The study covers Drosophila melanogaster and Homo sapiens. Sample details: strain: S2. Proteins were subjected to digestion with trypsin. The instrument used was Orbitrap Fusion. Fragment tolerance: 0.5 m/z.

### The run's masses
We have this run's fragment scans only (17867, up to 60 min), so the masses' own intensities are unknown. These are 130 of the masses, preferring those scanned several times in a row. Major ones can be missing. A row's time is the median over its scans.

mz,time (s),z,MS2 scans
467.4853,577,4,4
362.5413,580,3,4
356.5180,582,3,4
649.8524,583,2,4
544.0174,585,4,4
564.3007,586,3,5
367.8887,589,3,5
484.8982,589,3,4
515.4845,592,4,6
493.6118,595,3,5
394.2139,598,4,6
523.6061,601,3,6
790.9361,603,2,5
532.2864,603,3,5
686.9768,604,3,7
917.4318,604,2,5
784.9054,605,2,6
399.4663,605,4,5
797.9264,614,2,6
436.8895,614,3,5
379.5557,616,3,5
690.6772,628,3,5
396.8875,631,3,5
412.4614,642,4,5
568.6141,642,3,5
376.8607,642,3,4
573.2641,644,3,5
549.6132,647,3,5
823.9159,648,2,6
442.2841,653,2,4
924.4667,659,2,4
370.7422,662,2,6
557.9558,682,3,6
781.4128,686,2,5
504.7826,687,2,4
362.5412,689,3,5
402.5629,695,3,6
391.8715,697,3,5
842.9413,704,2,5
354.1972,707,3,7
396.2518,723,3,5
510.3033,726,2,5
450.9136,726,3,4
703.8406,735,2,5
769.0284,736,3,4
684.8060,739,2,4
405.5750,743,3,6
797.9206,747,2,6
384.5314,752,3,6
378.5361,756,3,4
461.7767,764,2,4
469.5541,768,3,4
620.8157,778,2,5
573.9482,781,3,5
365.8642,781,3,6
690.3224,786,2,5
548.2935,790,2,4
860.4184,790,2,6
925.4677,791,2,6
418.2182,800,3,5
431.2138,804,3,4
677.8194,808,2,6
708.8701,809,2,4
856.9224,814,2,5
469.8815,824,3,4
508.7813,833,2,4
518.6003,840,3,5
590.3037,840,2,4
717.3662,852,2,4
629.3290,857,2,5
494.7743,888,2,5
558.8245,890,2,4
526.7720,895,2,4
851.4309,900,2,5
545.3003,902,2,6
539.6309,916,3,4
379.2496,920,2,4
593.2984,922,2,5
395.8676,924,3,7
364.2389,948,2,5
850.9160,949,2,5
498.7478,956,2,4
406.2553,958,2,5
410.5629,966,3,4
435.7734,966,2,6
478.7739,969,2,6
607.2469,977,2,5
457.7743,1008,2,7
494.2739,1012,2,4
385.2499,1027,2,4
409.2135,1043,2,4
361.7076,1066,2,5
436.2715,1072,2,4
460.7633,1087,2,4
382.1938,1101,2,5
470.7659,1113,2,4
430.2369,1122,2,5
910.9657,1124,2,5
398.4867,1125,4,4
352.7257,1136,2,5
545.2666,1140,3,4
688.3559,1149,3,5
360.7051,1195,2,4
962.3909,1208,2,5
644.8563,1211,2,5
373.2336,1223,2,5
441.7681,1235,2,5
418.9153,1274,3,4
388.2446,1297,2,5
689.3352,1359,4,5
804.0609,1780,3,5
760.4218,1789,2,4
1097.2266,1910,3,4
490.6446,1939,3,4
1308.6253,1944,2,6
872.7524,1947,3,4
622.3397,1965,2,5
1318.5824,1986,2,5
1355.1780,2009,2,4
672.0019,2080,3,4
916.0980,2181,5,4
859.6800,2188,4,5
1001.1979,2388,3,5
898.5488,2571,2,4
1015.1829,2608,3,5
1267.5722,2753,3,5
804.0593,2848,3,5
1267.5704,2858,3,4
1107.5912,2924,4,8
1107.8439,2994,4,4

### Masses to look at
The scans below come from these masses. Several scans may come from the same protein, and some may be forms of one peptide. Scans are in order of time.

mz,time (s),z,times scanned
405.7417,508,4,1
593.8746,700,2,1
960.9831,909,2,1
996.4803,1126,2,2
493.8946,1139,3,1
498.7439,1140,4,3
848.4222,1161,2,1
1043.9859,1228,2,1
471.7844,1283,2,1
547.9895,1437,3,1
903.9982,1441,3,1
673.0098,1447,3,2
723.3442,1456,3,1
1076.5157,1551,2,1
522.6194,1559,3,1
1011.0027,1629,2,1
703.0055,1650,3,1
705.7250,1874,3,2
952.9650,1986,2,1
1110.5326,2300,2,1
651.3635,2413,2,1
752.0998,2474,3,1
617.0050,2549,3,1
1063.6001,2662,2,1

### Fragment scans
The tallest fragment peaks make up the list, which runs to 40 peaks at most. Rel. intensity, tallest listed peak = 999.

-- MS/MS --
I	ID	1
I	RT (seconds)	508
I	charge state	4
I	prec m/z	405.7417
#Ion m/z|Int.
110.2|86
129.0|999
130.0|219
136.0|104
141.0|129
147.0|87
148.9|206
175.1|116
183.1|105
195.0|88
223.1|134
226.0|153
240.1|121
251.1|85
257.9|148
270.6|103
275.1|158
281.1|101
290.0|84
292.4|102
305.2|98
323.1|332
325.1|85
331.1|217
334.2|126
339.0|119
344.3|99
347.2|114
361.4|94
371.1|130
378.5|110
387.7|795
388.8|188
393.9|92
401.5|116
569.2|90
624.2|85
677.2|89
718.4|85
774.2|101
Proposed peptides:
1) KVKPPKPAPGTDEKK (fairly confident, 90%)
Protein: U1 small nuclear ribonucleoprotein A (snf, P43332)
Marked peaks:
* 147.0 = y1
* 275.1 = y2
* 677.2 = y6
* 774.2 = y7
* 387.7 = y7²⁺
* 129.0 = y1-H2O
* 401.5 = prec-H2O⁴⁺

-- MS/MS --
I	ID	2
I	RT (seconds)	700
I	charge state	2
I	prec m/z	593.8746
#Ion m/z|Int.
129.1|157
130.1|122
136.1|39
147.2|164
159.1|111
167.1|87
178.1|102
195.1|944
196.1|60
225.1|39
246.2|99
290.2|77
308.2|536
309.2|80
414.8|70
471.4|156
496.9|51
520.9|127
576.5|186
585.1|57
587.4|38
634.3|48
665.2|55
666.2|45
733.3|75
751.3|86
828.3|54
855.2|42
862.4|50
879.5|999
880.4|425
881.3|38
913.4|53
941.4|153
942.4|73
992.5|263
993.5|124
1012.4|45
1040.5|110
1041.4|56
Proposed peptides:
1) GHLPARPVIVK (confident, 99%)
Protein: Large ribosomal subunit protein uL15 (RpL27A, P41092)
Marked peaks:
* 147.2 = y1
* 246.2 = y2
* 879.5 = y8
* 992.5 = y9
* 496.9 = y9²⁺
* 195.1 = b2
* 308.2 = b3
* 828.3 = b8
* 414.8 = b8²⁺
* 941.4 = b9
* 471.4 = b9²⁺
* 1040.5 = b10
* 520.9 = b10²⁺
* 129.1 = y1-H2O
* 862.4 = y8-NH3
* 178.1 = b2-NH3
* 290.2 = b3-H2O
* 167.1 = a2
* 913.4 = a9
* 880.4 = y8 13C
* 942.4 = b9 13C
* 993.5 = y9 13C
* 1041.4 = b10 13C

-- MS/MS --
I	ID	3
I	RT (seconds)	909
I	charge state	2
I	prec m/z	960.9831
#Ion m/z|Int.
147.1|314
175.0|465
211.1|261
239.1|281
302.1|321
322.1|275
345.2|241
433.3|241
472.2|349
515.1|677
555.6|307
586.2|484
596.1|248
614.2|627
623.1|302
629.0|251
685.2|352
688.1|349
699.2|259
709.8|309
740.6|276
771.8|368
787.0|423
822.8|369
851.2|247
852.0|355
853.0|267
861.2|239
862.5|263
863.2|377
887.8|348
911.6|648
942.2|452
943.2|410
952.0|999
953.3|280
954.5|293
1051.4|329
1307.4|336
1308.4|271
Proposed peptides:
1) LYTHVANATYQANEVAR (confident, 99%)
Protein: Uncharacterized protein, isoform A (Dmel\CG5877, Q9VXW9)
Marked peaks:
* 175.0 = y1
* 345.2 = y3
* 787.0 = y7
* 1051.4 = y9
* 1307.4 = y12
* 822.8 = y15²⁺
* 515.1 = b4
* 614.2 = b5
* 685.2 = b6
* 596.1 = b5-H2O
* 953.3 = b9-H2O
* 954.5 = b9-NH3
* 586.2 = a5
* 952.0 = prec-H2O²⁺
* 1308.4 = y12 13C

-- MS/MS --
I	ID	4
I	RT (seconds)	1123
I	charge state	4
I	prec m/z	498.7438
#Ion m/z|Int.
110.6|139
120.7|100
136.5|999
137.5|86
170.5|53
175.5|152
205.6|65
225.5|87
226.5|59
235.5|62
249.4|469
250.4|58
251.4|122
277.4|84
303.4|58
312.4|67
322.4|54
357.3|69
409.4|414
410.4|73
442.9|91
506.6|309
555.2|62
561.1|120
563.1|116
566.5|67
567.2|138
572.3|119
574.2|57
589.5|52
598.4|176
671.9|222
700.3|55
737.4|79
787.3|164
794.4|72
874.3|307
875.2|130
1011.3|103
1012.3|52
Proposed peptides:
1) YLQNMFALHSSQYPHR (confident, 99%)
Protein: Large ribosomal subunit protein eL6 (RpL6, Q9V9W3)
Marked peaks:
* 312.4 = y2
* 409.4 = y3
* 572.3 = y4
* 700.3 = y5
* 787.3 = y6
* 874.3 = y7
* 1011.3 = y8
* 506.6 = y8²⁺
* 563.1 = y9²⁺
* 598.4 = y10²⁺
* 671.9 = y11²⁺
* 737.4 = y12²⁺
* 794.4 = y13²⁺
* 277.4 = b2
* 589.5 = y10-H2O²⁺
* 249.4 = a2
* 410.4 = y3 13C
* 875.2 = y7 13C
* 1012.3 = y8 13C

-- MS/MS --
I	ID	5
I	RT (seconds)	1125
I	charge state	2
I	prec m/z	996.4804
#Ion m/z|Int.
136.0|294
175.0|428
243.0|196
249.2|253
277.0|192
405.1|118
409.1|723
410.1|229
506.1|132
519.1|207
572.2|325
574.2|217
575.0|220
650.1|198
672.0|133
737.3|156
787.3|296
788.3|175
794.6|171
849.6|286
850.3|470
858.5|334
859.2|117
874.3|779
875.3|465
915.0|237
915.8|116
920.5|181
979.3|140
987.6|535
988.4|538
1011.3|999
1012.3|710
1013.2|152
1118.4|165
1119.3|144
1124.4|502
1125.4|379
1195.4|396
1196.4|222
Same neutral mass as scan 4, at another charge and at about the same time. Shared peaks include scan 4's y4, y6, y7, y8, y8²⁺, y11²⁺, y12²⁺ and y13²⁺.
Proposed peptides:
1) YLQNMFALHSSQYPHR (confident, 99%)
Protein: Large ribosomal subunit protein eL6 (RpL6, Q9V9W3)
Marked peaks:
* 175.0 = y1
* 409.1 = y3
* 572.2 = y4
* 787.3 = y6
* 874.3 = y7
* 1011.3 = y8
* 506.1 = y8²⁺
* 1124.4 = y9
* 1195.4 = y10
* 672.0 = y11²⁺
* 737.3 = y12²⁺
* 794.6 = y13²⁺
* 858.5 = y14²⁺
* 915.0 = y15²⁺
* 277.0 = b2
* 405.1 = b3
* 519.1 = b4
* 650.1 = b5
* 1118.4 = b9
* 850.3 = b7-H2O
* 249.2 = a2
* 987.6 = prec-H2O²⁺
* 410.1 = y3 13C
* 788.3 = y6 13C
* 875.3 = y7 13C
* 1012.3 = y8 13C
* 1119.3 = b9 13C
* 1125.4 = y9 13C
* 1196.4 = y10 13C

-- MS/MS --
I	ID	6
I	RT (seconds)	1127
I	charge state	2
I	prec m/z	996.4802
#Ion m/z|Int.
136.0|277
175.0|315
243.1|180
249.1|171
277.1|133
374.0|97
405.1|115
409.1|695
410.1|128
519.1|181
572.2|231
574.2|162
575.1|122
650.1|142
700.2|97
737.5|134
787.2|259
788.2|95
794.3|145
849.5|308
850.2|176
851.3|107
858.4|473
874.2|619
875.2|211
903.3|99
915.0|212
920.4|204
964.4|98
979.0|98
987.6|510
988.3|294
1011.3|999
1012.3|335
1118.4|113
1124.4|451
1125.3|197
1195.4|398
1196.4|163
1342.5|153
Same neutral mass as scan 4, in a different charge state and at about the same time. The peaks in common include scan 4's y3, y4, y5, y6, y7, y8, y12²⁺ and y13²⁺.
Proposed peptides:
1) YLQNMFALHSSQYPHR (confident, 99%)
Protein: Large ribosomal subunit protein eL6 (RpL6, Q9V9W3)
Marked peaks:
* 175.0 = y1
* 409.1 = y3
* 572.2 = y4
* 700.2 = y5
* 787.2 = y6
* 874.2 = y7
* 1011.3 = y8
* 1124.4 = y9
* 1195.4 = y10
* 1342.5 = y11
* 737.5 = y12²⁺
* 794.3 = y13²⁺
* 858.4 = y14²⁺
* 915.0 = y15²⁺
* 277.1 = b2
* 405.1 = b3
* 519.1 = b4
* 650.1 = b5
* 1118.4 = b9
* 850.2 = b7-H2O
* 964.4 = b8-NH3
* 249.1 = a2
* 987.6 = prec-H2O²⁺
* 988.3 = prec-NH3²⁺
* 410.1 = y3 13C
* 788.2 = y6 13C
* 875.2 = y7 13C
* 1012.3 = y8 13C
* 1125.3 = y9 13C
* 1196.4 = y10 13C

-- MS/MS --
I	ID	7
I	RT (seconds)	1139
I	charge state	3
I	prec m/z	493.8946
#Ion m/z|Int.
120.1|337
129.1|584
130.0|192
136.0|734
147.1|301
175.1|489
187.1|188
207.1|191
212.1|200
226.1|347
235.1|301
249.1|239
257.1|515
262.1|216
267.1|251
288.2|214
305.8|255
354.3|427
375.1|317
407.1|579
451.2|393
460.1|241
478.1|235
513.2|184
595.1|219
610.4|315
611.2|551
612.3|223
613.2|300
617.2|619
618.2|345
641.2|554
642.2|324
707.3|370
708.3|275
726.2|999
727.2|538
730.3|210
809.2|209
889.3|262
Proposed peptides:
1) EHPNYIDC[Carbamidomethyl]YLR (confident, 99%)
Protein: Ctr9, isoform A (Ctr9, Q7K0X3)
Marked peaks:
* 175.1 = y1
* 288.2 = y2
* 451.2 = y3
* 226.1 = y3²⁺
* 611.2 = y4
* 726.2 = y5
* 267.1 = b2
* 478.1 = b4
* 641.2 = b5
* 249.1 = b2-H2O
* 460.1 = b4-H2O
* 136.0 = Y immonium
* 612.3 = y4 13C
* 727.2 = y5 13C

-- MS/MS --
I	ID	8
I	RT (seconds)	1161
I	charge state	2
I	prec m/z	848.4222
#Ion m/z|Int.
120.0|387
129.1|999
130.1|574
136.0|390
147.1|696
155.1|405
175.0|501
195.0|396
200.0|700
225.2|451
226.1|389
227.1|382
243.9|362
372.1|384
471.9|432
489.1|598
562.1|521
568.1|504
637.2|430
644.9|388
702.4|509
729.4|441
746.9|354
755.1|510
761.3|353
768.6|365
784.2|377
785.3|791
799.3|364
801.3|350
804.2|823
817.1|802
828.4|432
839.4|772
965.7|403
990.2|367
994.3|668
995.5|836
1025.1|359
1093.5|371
Proposed peptides:
1) AGAASMNVTQQVEYVK (fairly confident, 90%)
Protein: ATP-dependent RNA helicase abstrakt (abs, Q9V3C0)
Marked peaks:
* 147.1 = y1
* 637.2 = y5
* 994.3 = y8
* 1093.5 = y9
* 129.1 = b2
* 200.0 = b3
* 489.1 = b6
* 702.4 = b8
* 839.4 = prec-H2O²⁺
* 136.0 = Y immonium

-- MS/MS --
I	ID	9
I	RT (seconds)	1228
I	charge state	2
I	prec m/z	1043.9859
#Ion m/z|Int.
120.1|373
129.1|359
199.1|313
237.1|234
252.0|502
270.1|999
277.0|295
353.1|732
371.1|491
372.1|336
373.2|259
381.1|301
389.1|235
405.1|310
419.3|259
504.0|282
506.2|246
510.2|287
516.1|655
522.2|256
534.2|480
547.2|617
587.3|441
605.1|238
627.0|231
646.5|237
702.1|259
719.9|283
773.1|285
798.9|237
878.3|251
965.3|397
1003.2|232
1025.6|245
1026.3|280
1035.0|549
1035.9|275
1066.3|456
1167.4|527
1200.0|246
Proposed peptides:
1) TPATYADAETTSTDDSSILK (confident, 99%)
Protein: RAB6-interacting golgin (Gorab, Q8IQQ4)
Marked peaks:
* 547.2 = y5
* 878.3 = y8
* 965.3 = y9
* 1066.3 = y10
* 1167.4 = y11
* 199.1 = b2
* 270.1 = b3
* 371.1 = b4
* 534.2 = b5
* 605.1 = b6
* 719.9 = b7
* 129.1 = y1-H2O
* 252.0 = b3-H2O
* 353.1 = b4-H2O
* 516.1 = b5-H2O
* 587.3 = b6-H2O
* 702.1 = b7-H2O
* 773.1 = b8-H2O
* 1003.2 = b10-H2O
* 506.2 = a5
* 1035.0 = prec-H2O²⁺

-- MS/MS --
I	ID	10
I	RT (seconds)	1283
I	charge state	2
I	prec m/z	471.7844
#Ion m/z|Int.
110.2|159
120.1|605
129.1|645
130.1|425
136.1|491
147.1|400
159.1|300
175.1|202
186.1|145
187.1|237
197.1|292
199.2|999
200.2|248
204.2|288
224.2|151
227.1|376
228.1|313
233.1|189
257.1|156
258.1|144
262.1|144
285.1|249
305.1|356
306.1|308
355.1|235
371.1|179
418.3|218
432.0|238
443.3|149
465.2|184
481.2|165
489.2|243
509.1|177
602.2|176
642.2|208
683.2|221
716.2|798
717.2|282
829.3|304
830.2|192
Proposed peptides:
1) LLNLNLDK (confident, 99%)
Protein: Uncharacterized protein, isoform A (Dmel\CG5877, Q9VXW9)
Marked peaks:
* 147.1 = y1
* 262.1 = y2
* 489.2 = y4
* 602.2 = y5
* 716.2 = y6
* 829.3 = y7
* 227.1 = b2
* 129.1 = y1-H2O
* 199.2 = a2
* 717.2 = y6 13C
* 830.2 = y7 13C

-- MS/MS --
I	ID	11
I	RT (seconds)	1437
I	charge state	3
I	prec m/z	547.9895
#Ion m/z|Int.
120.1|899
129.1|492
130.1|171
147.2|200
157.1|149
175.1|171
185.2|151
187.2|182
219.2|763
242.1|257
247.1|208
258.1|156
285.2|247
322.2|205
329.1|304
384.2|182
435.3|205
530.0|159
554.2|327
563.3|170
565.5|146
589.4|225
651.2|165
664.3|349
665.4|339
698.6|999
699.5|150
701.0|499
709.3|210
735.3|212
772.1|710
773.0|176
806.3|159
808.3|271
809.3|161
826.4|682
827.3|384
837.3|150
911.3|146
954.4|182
Proposed peptides:
1) AGIASLAHLVVAIHNR (fairly confident, 95%)
Protein: Uncharacterized protein, isoform A (Dmel\CG5877, Q9VXW9)
Marked peaks:
* 175.1 = y1
* 709.3 = y6
* 808.3 = y7
* 530.0 = y9²⁺
* 565.5 = y10²⁺
* 701.0 = y13²⁺
* 129.1 = b2
* 242.1 = b3
* 285.2 = a4
* 157.1 = y1-H2O or b4²⁺
* 809.3 = y7 13C

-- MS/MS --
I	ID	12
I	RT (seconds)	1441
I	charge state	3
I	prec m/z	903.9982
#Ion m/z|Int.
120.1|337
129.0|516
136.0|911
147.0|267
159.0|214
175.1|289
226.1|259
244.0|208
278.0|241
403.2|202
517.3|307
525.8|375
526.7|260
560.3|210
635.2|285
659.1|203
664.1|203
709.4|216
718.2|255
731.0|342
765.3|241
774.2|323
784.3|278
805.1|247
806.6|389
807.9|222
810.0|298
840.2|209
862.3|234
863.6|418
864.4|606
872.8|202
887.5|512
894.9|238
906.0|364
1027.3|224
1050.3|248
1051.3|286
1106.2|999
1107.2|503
Proposed peptides: no peptide assigned

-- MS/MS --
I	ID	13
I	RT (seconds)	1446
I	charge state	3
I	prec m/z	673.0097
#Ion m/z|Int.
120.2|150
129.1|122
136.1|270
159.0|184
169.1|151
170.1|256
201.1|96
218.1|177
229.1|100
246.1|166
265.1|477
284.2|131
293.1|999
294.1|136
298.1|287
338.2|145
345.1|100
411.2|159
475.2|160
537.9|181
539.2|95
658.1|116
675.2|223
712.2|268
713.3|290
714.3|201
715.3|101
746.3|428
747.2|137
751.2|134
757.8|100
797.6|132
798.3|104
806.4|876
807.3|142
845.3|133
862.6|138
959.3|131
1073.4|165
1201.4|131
Proposed peptides:
1) YEIPAEIQNNVASLHYR (confident, 99%)
Protein: Ctr9, isoform A (Ctr9, Q7K0X3)
Marked peaks:
* 338.2 = y2
* 475.2 = y3
* 675.2 = y5
* 746.3 = y6
* 845.3 = y7
* 959.3 = y8
* 1073.4 = y9
* 1201.4 = y10
* 658.1 = y11²⁺
* 757.8 = y13²⁺
* 806.4 = y14²⁺
* 293.1 = b2
* 713.3 = y12-H2O²⁺
* 797.6 = y14-H2O²⁺
* 265.1 = a2
* 136.1 = Y immonium
* 747.2 = y6 13C

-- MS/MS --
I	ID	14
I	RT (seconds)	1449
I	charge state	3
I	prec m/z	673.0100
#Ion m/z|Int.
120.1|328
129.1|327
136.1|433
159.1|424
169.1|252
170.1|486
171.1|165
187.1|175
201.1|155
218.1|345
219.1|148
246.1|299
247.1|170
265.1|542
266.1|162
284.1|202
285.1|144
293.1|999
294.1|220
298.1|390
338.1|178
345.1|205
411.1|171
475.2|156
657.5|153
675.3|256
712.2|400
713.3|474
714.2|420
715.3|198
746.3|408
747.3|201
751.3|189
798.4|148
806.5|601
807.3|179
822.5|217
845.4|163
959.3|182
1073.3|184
The same precursor as scan 13 and at about the same time. Recurring here: scan 13's y2, y3, y5, y6, y7, y8, y9 and y14²⁺.
Proposed peptides:
1) YEIPAEIQNNVASLHYR (confident, 99%)
Protein: Ctr9, isoform A (Ctr9, Q7K0X3)
Marked peaks:
* 338.1 = y2
* 475.2 = y3
* 675.3 = y5
* 746.3 = y6
* 845.4 = y7
* 959.3 = y8
* 1073.3 = y9
* 806.5 = y14²⁺
* 293.1 = b2
* 798.4 = b7-H2O
* 265.1 = a2
* 136.1 = Y immonium
* 747.3 = y6 13C

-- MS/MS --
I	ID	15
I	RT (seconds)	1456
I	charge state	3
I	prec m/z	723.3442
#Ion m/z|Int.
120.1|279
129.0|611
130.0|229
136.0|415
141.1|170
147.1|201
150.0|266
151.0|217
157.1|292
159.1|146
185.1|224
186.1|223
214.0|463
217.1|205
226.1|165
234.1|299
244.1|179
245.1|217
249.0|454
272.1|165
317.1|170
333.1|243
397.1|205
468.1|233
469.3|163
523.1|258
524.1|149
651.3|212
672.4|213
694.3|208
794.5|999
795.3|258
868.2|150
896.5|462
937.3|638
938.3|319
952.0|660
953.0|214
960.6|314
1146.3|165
Proposed peptides:
1) TM[Oxidation]QGFPFYDKPMQIAYSK (confident, 99%)
Protein: U1 small nuclear ribonucleoprotein A (snf, P43332)
Marked peaks:
* 147.1 = y1
* 234.1 = y2
* 397.1 = y3
* 468.1 = y4
* 937.3 = y8
* 672.4 = y11²⁺
* 868.2 = y14²⁺
* 896.5 = y15²⁺
* 960.6 = y16²⁺
* 249.0 = b2
* 129.0 = y1-H2O
* 794.5 = y13²⁺ or b13²⁺
* 120.1 = F immonium
* 136.0 = Y immonium
* 938.3 = y8 13C

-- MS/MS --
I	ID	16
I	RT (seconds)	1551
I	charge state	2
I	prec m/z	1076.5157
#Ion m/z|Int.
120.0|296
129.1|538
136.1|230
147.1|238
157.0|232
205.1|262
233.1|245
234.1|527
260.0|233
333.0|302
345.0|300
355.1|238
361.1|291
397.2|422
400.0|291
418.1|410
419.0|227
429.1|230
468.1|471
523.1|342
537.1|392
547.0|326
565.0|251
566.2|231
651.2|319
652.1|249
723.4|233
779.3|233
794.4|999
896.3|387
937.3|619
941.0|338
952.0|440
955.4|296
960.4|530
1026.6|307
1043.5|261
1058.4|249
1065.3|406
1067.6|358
Against scan 15, the neutral mass is about 15.99 Da lighter. Recurring here: scan 15's y1, y2, y3, y4, y8, y15²⁺ and y16²⁺. Shifted by that mass: that scan's b2 to 233.1.
Proposed peptides:
1) TMQGFPFYDKPMQIAYSK (confident, 99%)
Protein: U1 small nuclear ribonucleoprotein A (snf, P43332)
Marked peaks:
* 147.1 = y1
* 234.1 = y2
* 397.2 = y3
* 468.1 = y4
* 937.3 = y8
* 1065.3 = y9
* 794.4 = y13²⁺
* 896.3 = y15²⁺
* 960.4 = y16²⁺
* 233.1 = b2
* 361.1 = b3
* 418.1 = b4
* 565.0 = b5
* 129.1 = y1-H2O
* 400.0 = b4-H2O
* 547.0 = b5-H2O
* 955.4 = b8-NH3
* 205.1 = a2
* 333.0 = a3
* 1067.6 = prec-H2O²⁺
* 120.0 = F immonium
* 136.1 = Y immonium

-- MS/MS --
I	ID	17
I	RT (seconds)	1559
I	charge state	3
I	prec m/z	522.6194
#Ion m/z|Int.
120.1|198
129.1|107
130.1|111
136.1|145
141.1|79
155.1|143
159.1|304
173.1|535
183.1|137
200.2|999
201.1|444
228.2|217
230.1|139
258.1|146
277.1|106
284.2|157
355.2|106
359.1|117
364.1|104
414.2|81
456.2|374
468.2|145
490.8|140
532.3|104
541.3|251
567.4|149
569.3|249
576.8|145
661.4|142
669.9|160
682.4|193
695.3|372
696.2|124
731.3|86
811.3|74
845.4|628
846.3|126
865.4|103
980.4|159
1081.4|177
Proposed peptides:
1) NIWATN[Deamidated]GIGAVLAHK (confident, 98%)
Protein: Ctr9, isoform A (Ctr9, Q7K0X3)
Marked peaks:
* 284.2 = y2
* 355.2 = y3
* 468.2 = y4
* 567.4 = y5
* 695.3 = y7
* 865.4 = y9
* 980.4 = y10
* 490.8 = y10²⁺
* 1081.4 = y11
* 541.3 = y11²⁺
* 576.8 = y12²⁺
* 669.9 = y13²⁺
* 228.2 = b2
* 414.2 = b3
* 129.1 = y1-H2O
* 130.1 = y1-NH3
* 532.3 = y11-H2O²⁺
* 569.3 = b5-NH3
* 200.2 = a2
* 159.1 = W immonium
* 696.2 = y7 13C

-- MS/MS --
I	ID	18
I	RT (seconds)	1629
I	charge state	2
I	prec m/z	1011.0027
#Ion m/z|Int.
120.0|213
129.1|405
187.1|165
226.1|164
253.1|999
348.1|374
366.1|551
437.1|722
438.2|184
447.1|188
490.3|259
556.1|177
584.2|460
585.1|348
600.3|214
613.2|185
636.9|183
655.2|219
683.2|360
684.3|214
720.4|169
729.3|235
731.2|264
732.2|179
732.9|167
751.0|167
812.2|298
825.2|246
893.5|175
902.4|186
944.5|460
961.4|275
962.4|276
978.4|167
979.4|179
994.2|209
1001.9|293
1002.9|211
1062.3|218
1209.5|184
Proposed peptides:
1) HDIAFVEFTTELQSNAAK (confident, 99%)
Protein: U1 small nuclear ribonucleoprotein A (snf, P43332)
Marked peaks:
* 490.3 = y5
* 731.2 = y7
* 961.4 = y9
* 1062.3 = y10
* 1209.5 = y11
* 253.1 = b2
* 366.1 = b3
* 437.1 = b4
* 584.2 = b5
* 683.2 = b6
* 812.2 = b7
* 902.4 = b16²⁺
* 129.1 = y1-H2O
* 600.3 = y6-H2O
* 348.1 = b3-H2O
* 556.1 = a5
* 655.2 = a6
* 1001.9 = prec-H2O²⁺
* 120.0 = F immonium
* 438.2 = b4 13C

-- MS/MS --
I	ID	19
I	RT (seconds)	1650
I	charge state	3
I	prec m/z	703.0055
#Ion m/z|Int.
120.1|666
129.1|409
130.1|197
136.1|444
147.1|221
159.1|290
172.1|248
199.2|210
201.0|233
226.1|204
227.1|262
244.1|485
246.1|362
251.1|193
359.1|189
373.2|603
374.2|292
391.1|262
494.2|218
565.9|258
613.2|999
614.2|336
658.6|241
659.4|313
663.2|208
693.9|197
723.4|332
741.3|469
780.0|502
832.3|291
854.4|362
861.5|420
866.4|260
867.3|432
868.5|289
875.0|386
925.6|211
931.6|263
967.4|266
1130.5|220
Proposed peptides:
1) MNLSEDVDLEEFVARPDK (fairly confident, 90%)
Protein: 26S proteasome regulatory subunit 6B (CG16916, E1UIA5)
Marked peaks:
* 147.1 = y1
* 832.3 = y7
* 931.6 = y16²⁺
* 246.1 = b2
* 129.1 = y1-H2O
* 359.1 = y3 or b3
* 659.4 = y17³⁺ or y11²⁺
* 875.0 = y15²⁺ or b15²⁺
* 120.1 = F immonium

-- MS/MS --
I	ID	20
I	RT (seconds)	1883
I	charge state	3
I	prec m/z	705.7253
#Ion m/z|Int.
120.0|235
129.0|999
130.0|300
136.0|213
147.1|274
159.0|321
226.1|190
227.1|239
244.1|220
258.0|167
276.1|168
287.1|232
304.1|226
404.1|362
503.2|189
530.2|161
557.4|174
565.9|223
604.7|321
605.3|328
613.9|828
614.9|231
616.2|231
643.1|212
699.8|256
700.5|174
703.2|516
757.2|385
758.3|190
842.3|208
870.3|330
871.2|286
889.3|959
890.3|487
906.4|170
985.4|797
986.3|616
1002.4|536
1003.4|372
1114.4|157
Proposed peptides:
1) FRPEINLDKLWSLVGAEK (confident, 99%)
Protein: Large ribosomal subunit protein uL15 (RpL27A, P41092)
Marked peaks:
* 147.1 = y1
* 276.1 = y2
* 404.1 = y4
* 503.2 = y5
* 616.2 = y6
* 703.2 = y7
* 889.3 = y8
* 1002.4 = y9
* 565.9 = y10²⁺
* 906.4 = y16²⁺
* 304.1 = b2
* 530.2 = b4
* 757.2 = b6
* 870.3 = b7
* 985.4 = b8
* 557.4 = b9²⁺
* 613.9 = b10²⁺
* 129.0 = y1-H2O
* 258.0 = y2-H2O
* 842.3 = a7
* 604.7 = y16³⁺ or b10-H2O²⁺
* 699.8 = prec-H2O³⁺
* 120.0 = F immonium
* 159.0 = W immonium
* 758.3 = b6 13C
* 890.3 = y8 13C
* 986.3 = b8 13C
* 1003.4 = y9 13C

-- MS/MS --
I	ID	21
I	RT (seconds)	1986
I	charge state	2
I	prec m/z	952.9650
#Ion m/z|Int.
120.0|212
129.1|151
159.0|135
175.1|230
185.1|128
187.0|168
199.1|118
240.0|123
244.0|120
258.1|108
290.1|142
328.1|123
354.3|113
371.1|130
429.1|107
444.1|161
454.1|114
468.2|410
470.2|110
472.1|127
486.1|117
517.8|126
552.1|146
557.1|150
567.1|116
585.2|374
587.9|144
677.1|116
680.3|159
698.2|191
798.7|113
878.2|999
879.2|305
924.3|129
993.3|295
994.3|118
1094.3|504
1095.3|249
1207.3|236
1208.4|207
Proposed peptides:
1) LDVGSLLITDPNDFDDR (confident, 99%)
Protein: Ribosome biogenesis regulatory protein (CG32409, Q8MR24)
Marked peaks:
* 175.1 = y1
* 290.1 = y2
* 552.1 = y4
* 878.2 = y7
* 993.3 = y8
* 1094.3 = y9
* 1207.3 = y10
* 328.1 = b3
* 472.1 = b5
* 585.2 = b6
* 698.2 = b7
* 454.1 = b5-H2O
* 567.1 = b6-H2O
* 680.3 = b7-H2O
* 444.1 = a5
* 557.1 = a6
* 120.0 = F immonium
* 879.2 = y7 13C
* 994.3 = y8 13C
* 1095.3 = y9 13C
* 1208.4 = y10 13C

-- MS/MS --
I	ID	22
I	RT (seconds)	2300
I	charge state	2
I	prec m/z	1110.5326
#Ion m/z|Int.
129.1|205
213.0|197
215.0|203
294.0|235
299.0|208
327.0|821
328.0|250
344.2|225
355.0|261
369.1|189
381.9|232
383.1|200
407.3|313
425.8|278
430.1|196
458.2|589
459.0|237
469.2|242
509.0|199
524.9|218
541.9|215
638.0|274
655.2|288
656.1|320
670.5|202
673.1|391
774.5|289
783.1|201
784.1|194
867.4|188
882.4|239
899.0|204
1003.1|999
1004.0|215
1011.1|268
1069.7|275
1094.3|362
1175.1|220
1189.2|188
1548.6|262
Proposed peptides:
1) NTPDNMPAGEVMNTLEVIFK (fairly confident, 90%)
Protein: LD21615p (Dmel\CG2875, Q9W4R1)
Marked peaks:
* 294.0 = y2
* 407.3 = y3
* 1094.3 = y9
* 774.5 = y14²⁺
* 1003.1 = y18²⁺
* 541.9 = b5
* 673.1 = b6
* 129.1 = y1-H2O
* 524.9 = b5-NH3
* 655.2 = b6-H2O
* 656.1 = b6-NH3

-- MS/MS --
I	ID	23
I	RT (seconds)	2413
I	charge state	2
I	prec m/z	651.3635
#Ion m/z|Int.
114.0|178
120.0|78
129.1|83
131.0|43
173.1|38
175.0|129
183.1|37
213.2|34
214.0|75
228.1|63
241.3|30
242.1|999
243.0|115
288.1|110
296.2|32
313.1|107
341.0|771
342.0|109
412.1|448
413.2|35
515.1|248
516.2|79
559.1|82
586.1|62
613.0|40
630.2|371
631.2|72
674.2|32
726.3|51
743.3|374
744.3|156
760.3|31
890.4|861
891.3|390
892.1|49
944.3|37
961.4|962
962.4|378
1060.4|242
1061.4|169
Proposed peptides:
1) [Acetyl]-AQVAFLDNLLR (confident, 99%)
Protein: LD27322p (Dmel\CG6005, Q9VE12)
Marked peaks:
* 175.0 = y1
* 288.1 = y2
* 515.1 = y4
* 630.2 = y5
* 743.3 = y6
* 890.4 = y7
* 961.4 = y8
* 1060.4 = y9
* 114.0 = b1
* 242.1 = b2
* 341.0 = b3
* 412.1 = b4
* 559.1 = b5
* 726.3 = y6-NH3
* 944.3 = y8-NH3
* 214.0 = a2
* 313.1 = a3
* 120.0 = F immonium
* 413.2 = b4 13C
* 516.2 = y4 13C
* 631.2 = y5 13C
* 744.3 = y6 13C
* 891.3 = y7 13C
* 962.4 = y8 13C
* 1061.4 = y9 13C

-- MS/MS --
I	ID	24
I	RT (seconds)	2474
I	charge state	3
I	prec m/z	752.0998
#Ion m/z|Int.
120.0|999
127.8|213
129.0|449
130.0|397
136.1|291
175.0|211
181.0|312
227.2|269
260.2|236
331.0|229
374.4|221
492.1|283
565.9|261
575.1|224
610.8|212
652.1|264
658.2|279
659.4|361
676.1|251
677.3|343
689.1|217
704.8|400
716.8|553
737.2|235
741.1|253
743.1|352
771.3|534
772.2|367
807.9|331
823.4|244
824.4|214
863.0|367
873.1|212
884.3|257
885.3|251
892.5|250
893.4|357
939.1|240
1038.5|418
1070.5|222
Proposed peptides:
1) KSLYAIFSQFGQILDIVALK (fairly confident, 90%)
Protein: U1 small nuclear ribonucleoprotein A (snf, P43332)
Marked peaks:
* 260.2 = y2
* 331.0 = y3
* 658.2 = y6
* 771.3 = y7
* 884.3 = y8
* 716.8 = y13²⁺
* 492.1 = b4
* 676.1 = b6
* 823.4 = b7
* 1038.5 = b9
* 129.0 = y1-H2O
* 893.4 = b8-NH3
* 120.0 = F immonium
* 136.1 = Y immonium

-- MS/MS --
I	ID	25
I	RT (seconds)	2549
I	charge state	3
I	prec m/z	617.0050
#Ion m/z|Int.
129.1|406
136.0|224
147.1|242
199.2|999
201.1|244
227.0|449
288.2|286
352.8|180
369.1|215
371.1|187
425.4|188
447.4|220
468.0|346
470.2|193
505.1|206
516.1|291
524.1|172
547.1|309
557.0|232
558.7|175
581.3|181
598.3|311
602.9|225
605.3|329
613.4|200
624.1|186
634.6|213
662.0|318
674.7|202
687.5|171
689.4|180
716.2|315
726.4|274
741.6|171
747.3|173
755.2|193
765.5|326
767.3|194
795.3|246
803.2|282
Proposed peptides: unassigned

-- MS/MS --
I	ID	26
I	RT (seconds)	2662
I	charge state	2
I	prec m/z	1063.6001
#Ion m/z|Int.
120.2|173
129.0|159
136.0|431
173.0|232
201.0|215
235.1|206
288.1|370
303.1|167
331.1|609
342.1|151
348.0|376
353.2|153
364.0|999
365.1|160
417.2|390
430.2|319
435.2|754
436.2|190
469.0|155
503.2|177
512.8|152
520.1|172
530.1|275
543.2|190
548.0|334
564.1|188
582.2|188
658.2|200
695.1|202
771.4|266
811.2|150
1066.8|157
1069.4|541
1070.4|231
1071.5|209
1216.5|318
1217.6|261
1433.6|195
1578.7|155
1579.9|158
Against scan 24, this peptide measures about 128.09 Da lighter. Shared peaks include scan 24's y3, y6 and y7. Shifted by that mass: that scan's b4 to 364.0 (b3 here), b6 to 548.0 (b5 here), b7 to 695.1 (b6 here).
Proposed peptides:
1) SLYAIFSQFGQILDIVALK (confident, 99%)
Protein: U1 small nuclear ribonucleoprotein A (snf, P43332)
Marked peaks:
* 331.1 = y3
* 430.2 = y4
* 543.2 = y5
* 658.2 = y6
* 771.4 = y7
* 1069.4 = y10
* 1216.5 = y11
* 1578.7 = y14
* 201.0 = b2
* 364.0 = b3
* 435.2 = b4
* 548.0 = b5
* 695.1 = b6
* 129.0 = y1-H2O
* 417.2 = b4-H2O
* 530.1 = b5-H2O
* 173.0 = a2
* 520.1 = a5
* 120.2 = F immonium
* 136.0 = Y immonium
* 365.1 = b3 13C
* 436.2 = b4 13C
* 1070.4 = y10 13C
* 1217.6 = y11 13C
* 1579.9 = y14 13C

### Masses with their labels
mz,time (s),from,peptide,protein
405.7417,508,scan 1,KVKPPKPAPGTDEKK,snf
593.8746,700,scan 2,GHLPARPVIVK,RpL27A
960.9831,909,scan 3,LYTHVANATYQANEVAR,"Uncharacterized protein, isoform A (Q9VXW9)"
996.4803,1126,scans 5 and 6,YLQNMFALHSSQYPHR,RpL6
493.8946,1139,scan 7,EHPNYIDC[Carbamidomethyl]YLR,Ctr9
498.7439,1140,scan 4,YLQNMFALHSSQYPHR,RpL6
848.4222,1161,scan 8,AGAASMNVTQQVEYVK,abs
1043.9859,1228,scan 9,TPATYADAETTSTDDSSILK,Gorab
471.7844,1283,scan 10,LLNLNLDK,"Uncharacterized protein, isoform A (Q9VXW9)"
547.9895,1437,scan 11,AGIASLAHLVVAIHNR,"Uncharacterized protein, isoform A (Q9VXW9)"
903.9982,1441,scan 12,unlabelled,-
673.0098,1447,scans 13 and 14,YEIPAEIQNNVASLHYR,Ctr9
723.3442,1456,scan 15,TM[Oxidation]QGFPFYDKPMQIAYSK,snf
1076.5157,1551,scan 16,TMQGFPFYDKPMQIAYSK,snf
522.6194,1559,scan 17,NIWATN[Deamidated]GIGAVLAHK,Ctr9
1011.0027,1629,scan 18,HDIAFVEFTTELQSNAAK,snf
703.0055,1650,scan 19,MNLSEDVDLEEFVARPDK,26S proteasome regulatory subunit 6B (E1UIA5)
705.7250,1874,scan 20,FRPEINLDKLWSLVGAEK,RpL27A
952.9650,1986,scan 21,LDVGSLLITDPNDFDDR,Ribosome biogenesis regulatory protein (Q8MR24)
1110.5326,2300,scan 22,NTPDNMPAGEVMNTLEVIFK,LD21615p (Q9W4R1)
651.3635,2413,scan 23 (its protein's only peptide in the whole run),[Acetyl]-AQVAFLDNLLR,LD27322p (Q9VE12) (rests on one peptide)
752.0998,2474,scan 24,KSLYAIFSQFGQILDIVALK,snf
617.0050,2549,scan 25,unlabelled,-
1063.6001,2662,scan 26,SLYAIFSQFGQILDIVALK,snf

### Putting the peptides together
- Scans 1, 15, 16, 18, 24 and 26: 5 peptides of U1 small nuclear ribonucleoprotein A (snf, P43332). These scans cover residues 25-44, 68-85, 104-118 and 178-195 of its 216 residues.
- Scans 2 and 20: 2 peptides of Large ribosomal subunit protein uL15 (RpL27A, P41092). These scans cover residues 70-87 and 116-126 of its 149 residues.
- Scans 3, 10 and 11: 3 peptides of Uncharacterized protein, isoform A (Dmel\CG5877, Q9VXW9). These scans cover residues 196-203, 233-249 and 841-856 of its 984 residues.
- Scans 7, 13, 14 and 17: 3 peptides of Ctr9, isoform A (Ctr9, Q7K0X3). These scans cover residues 447-463, 526-536 and 646-660 of its 1150 residues.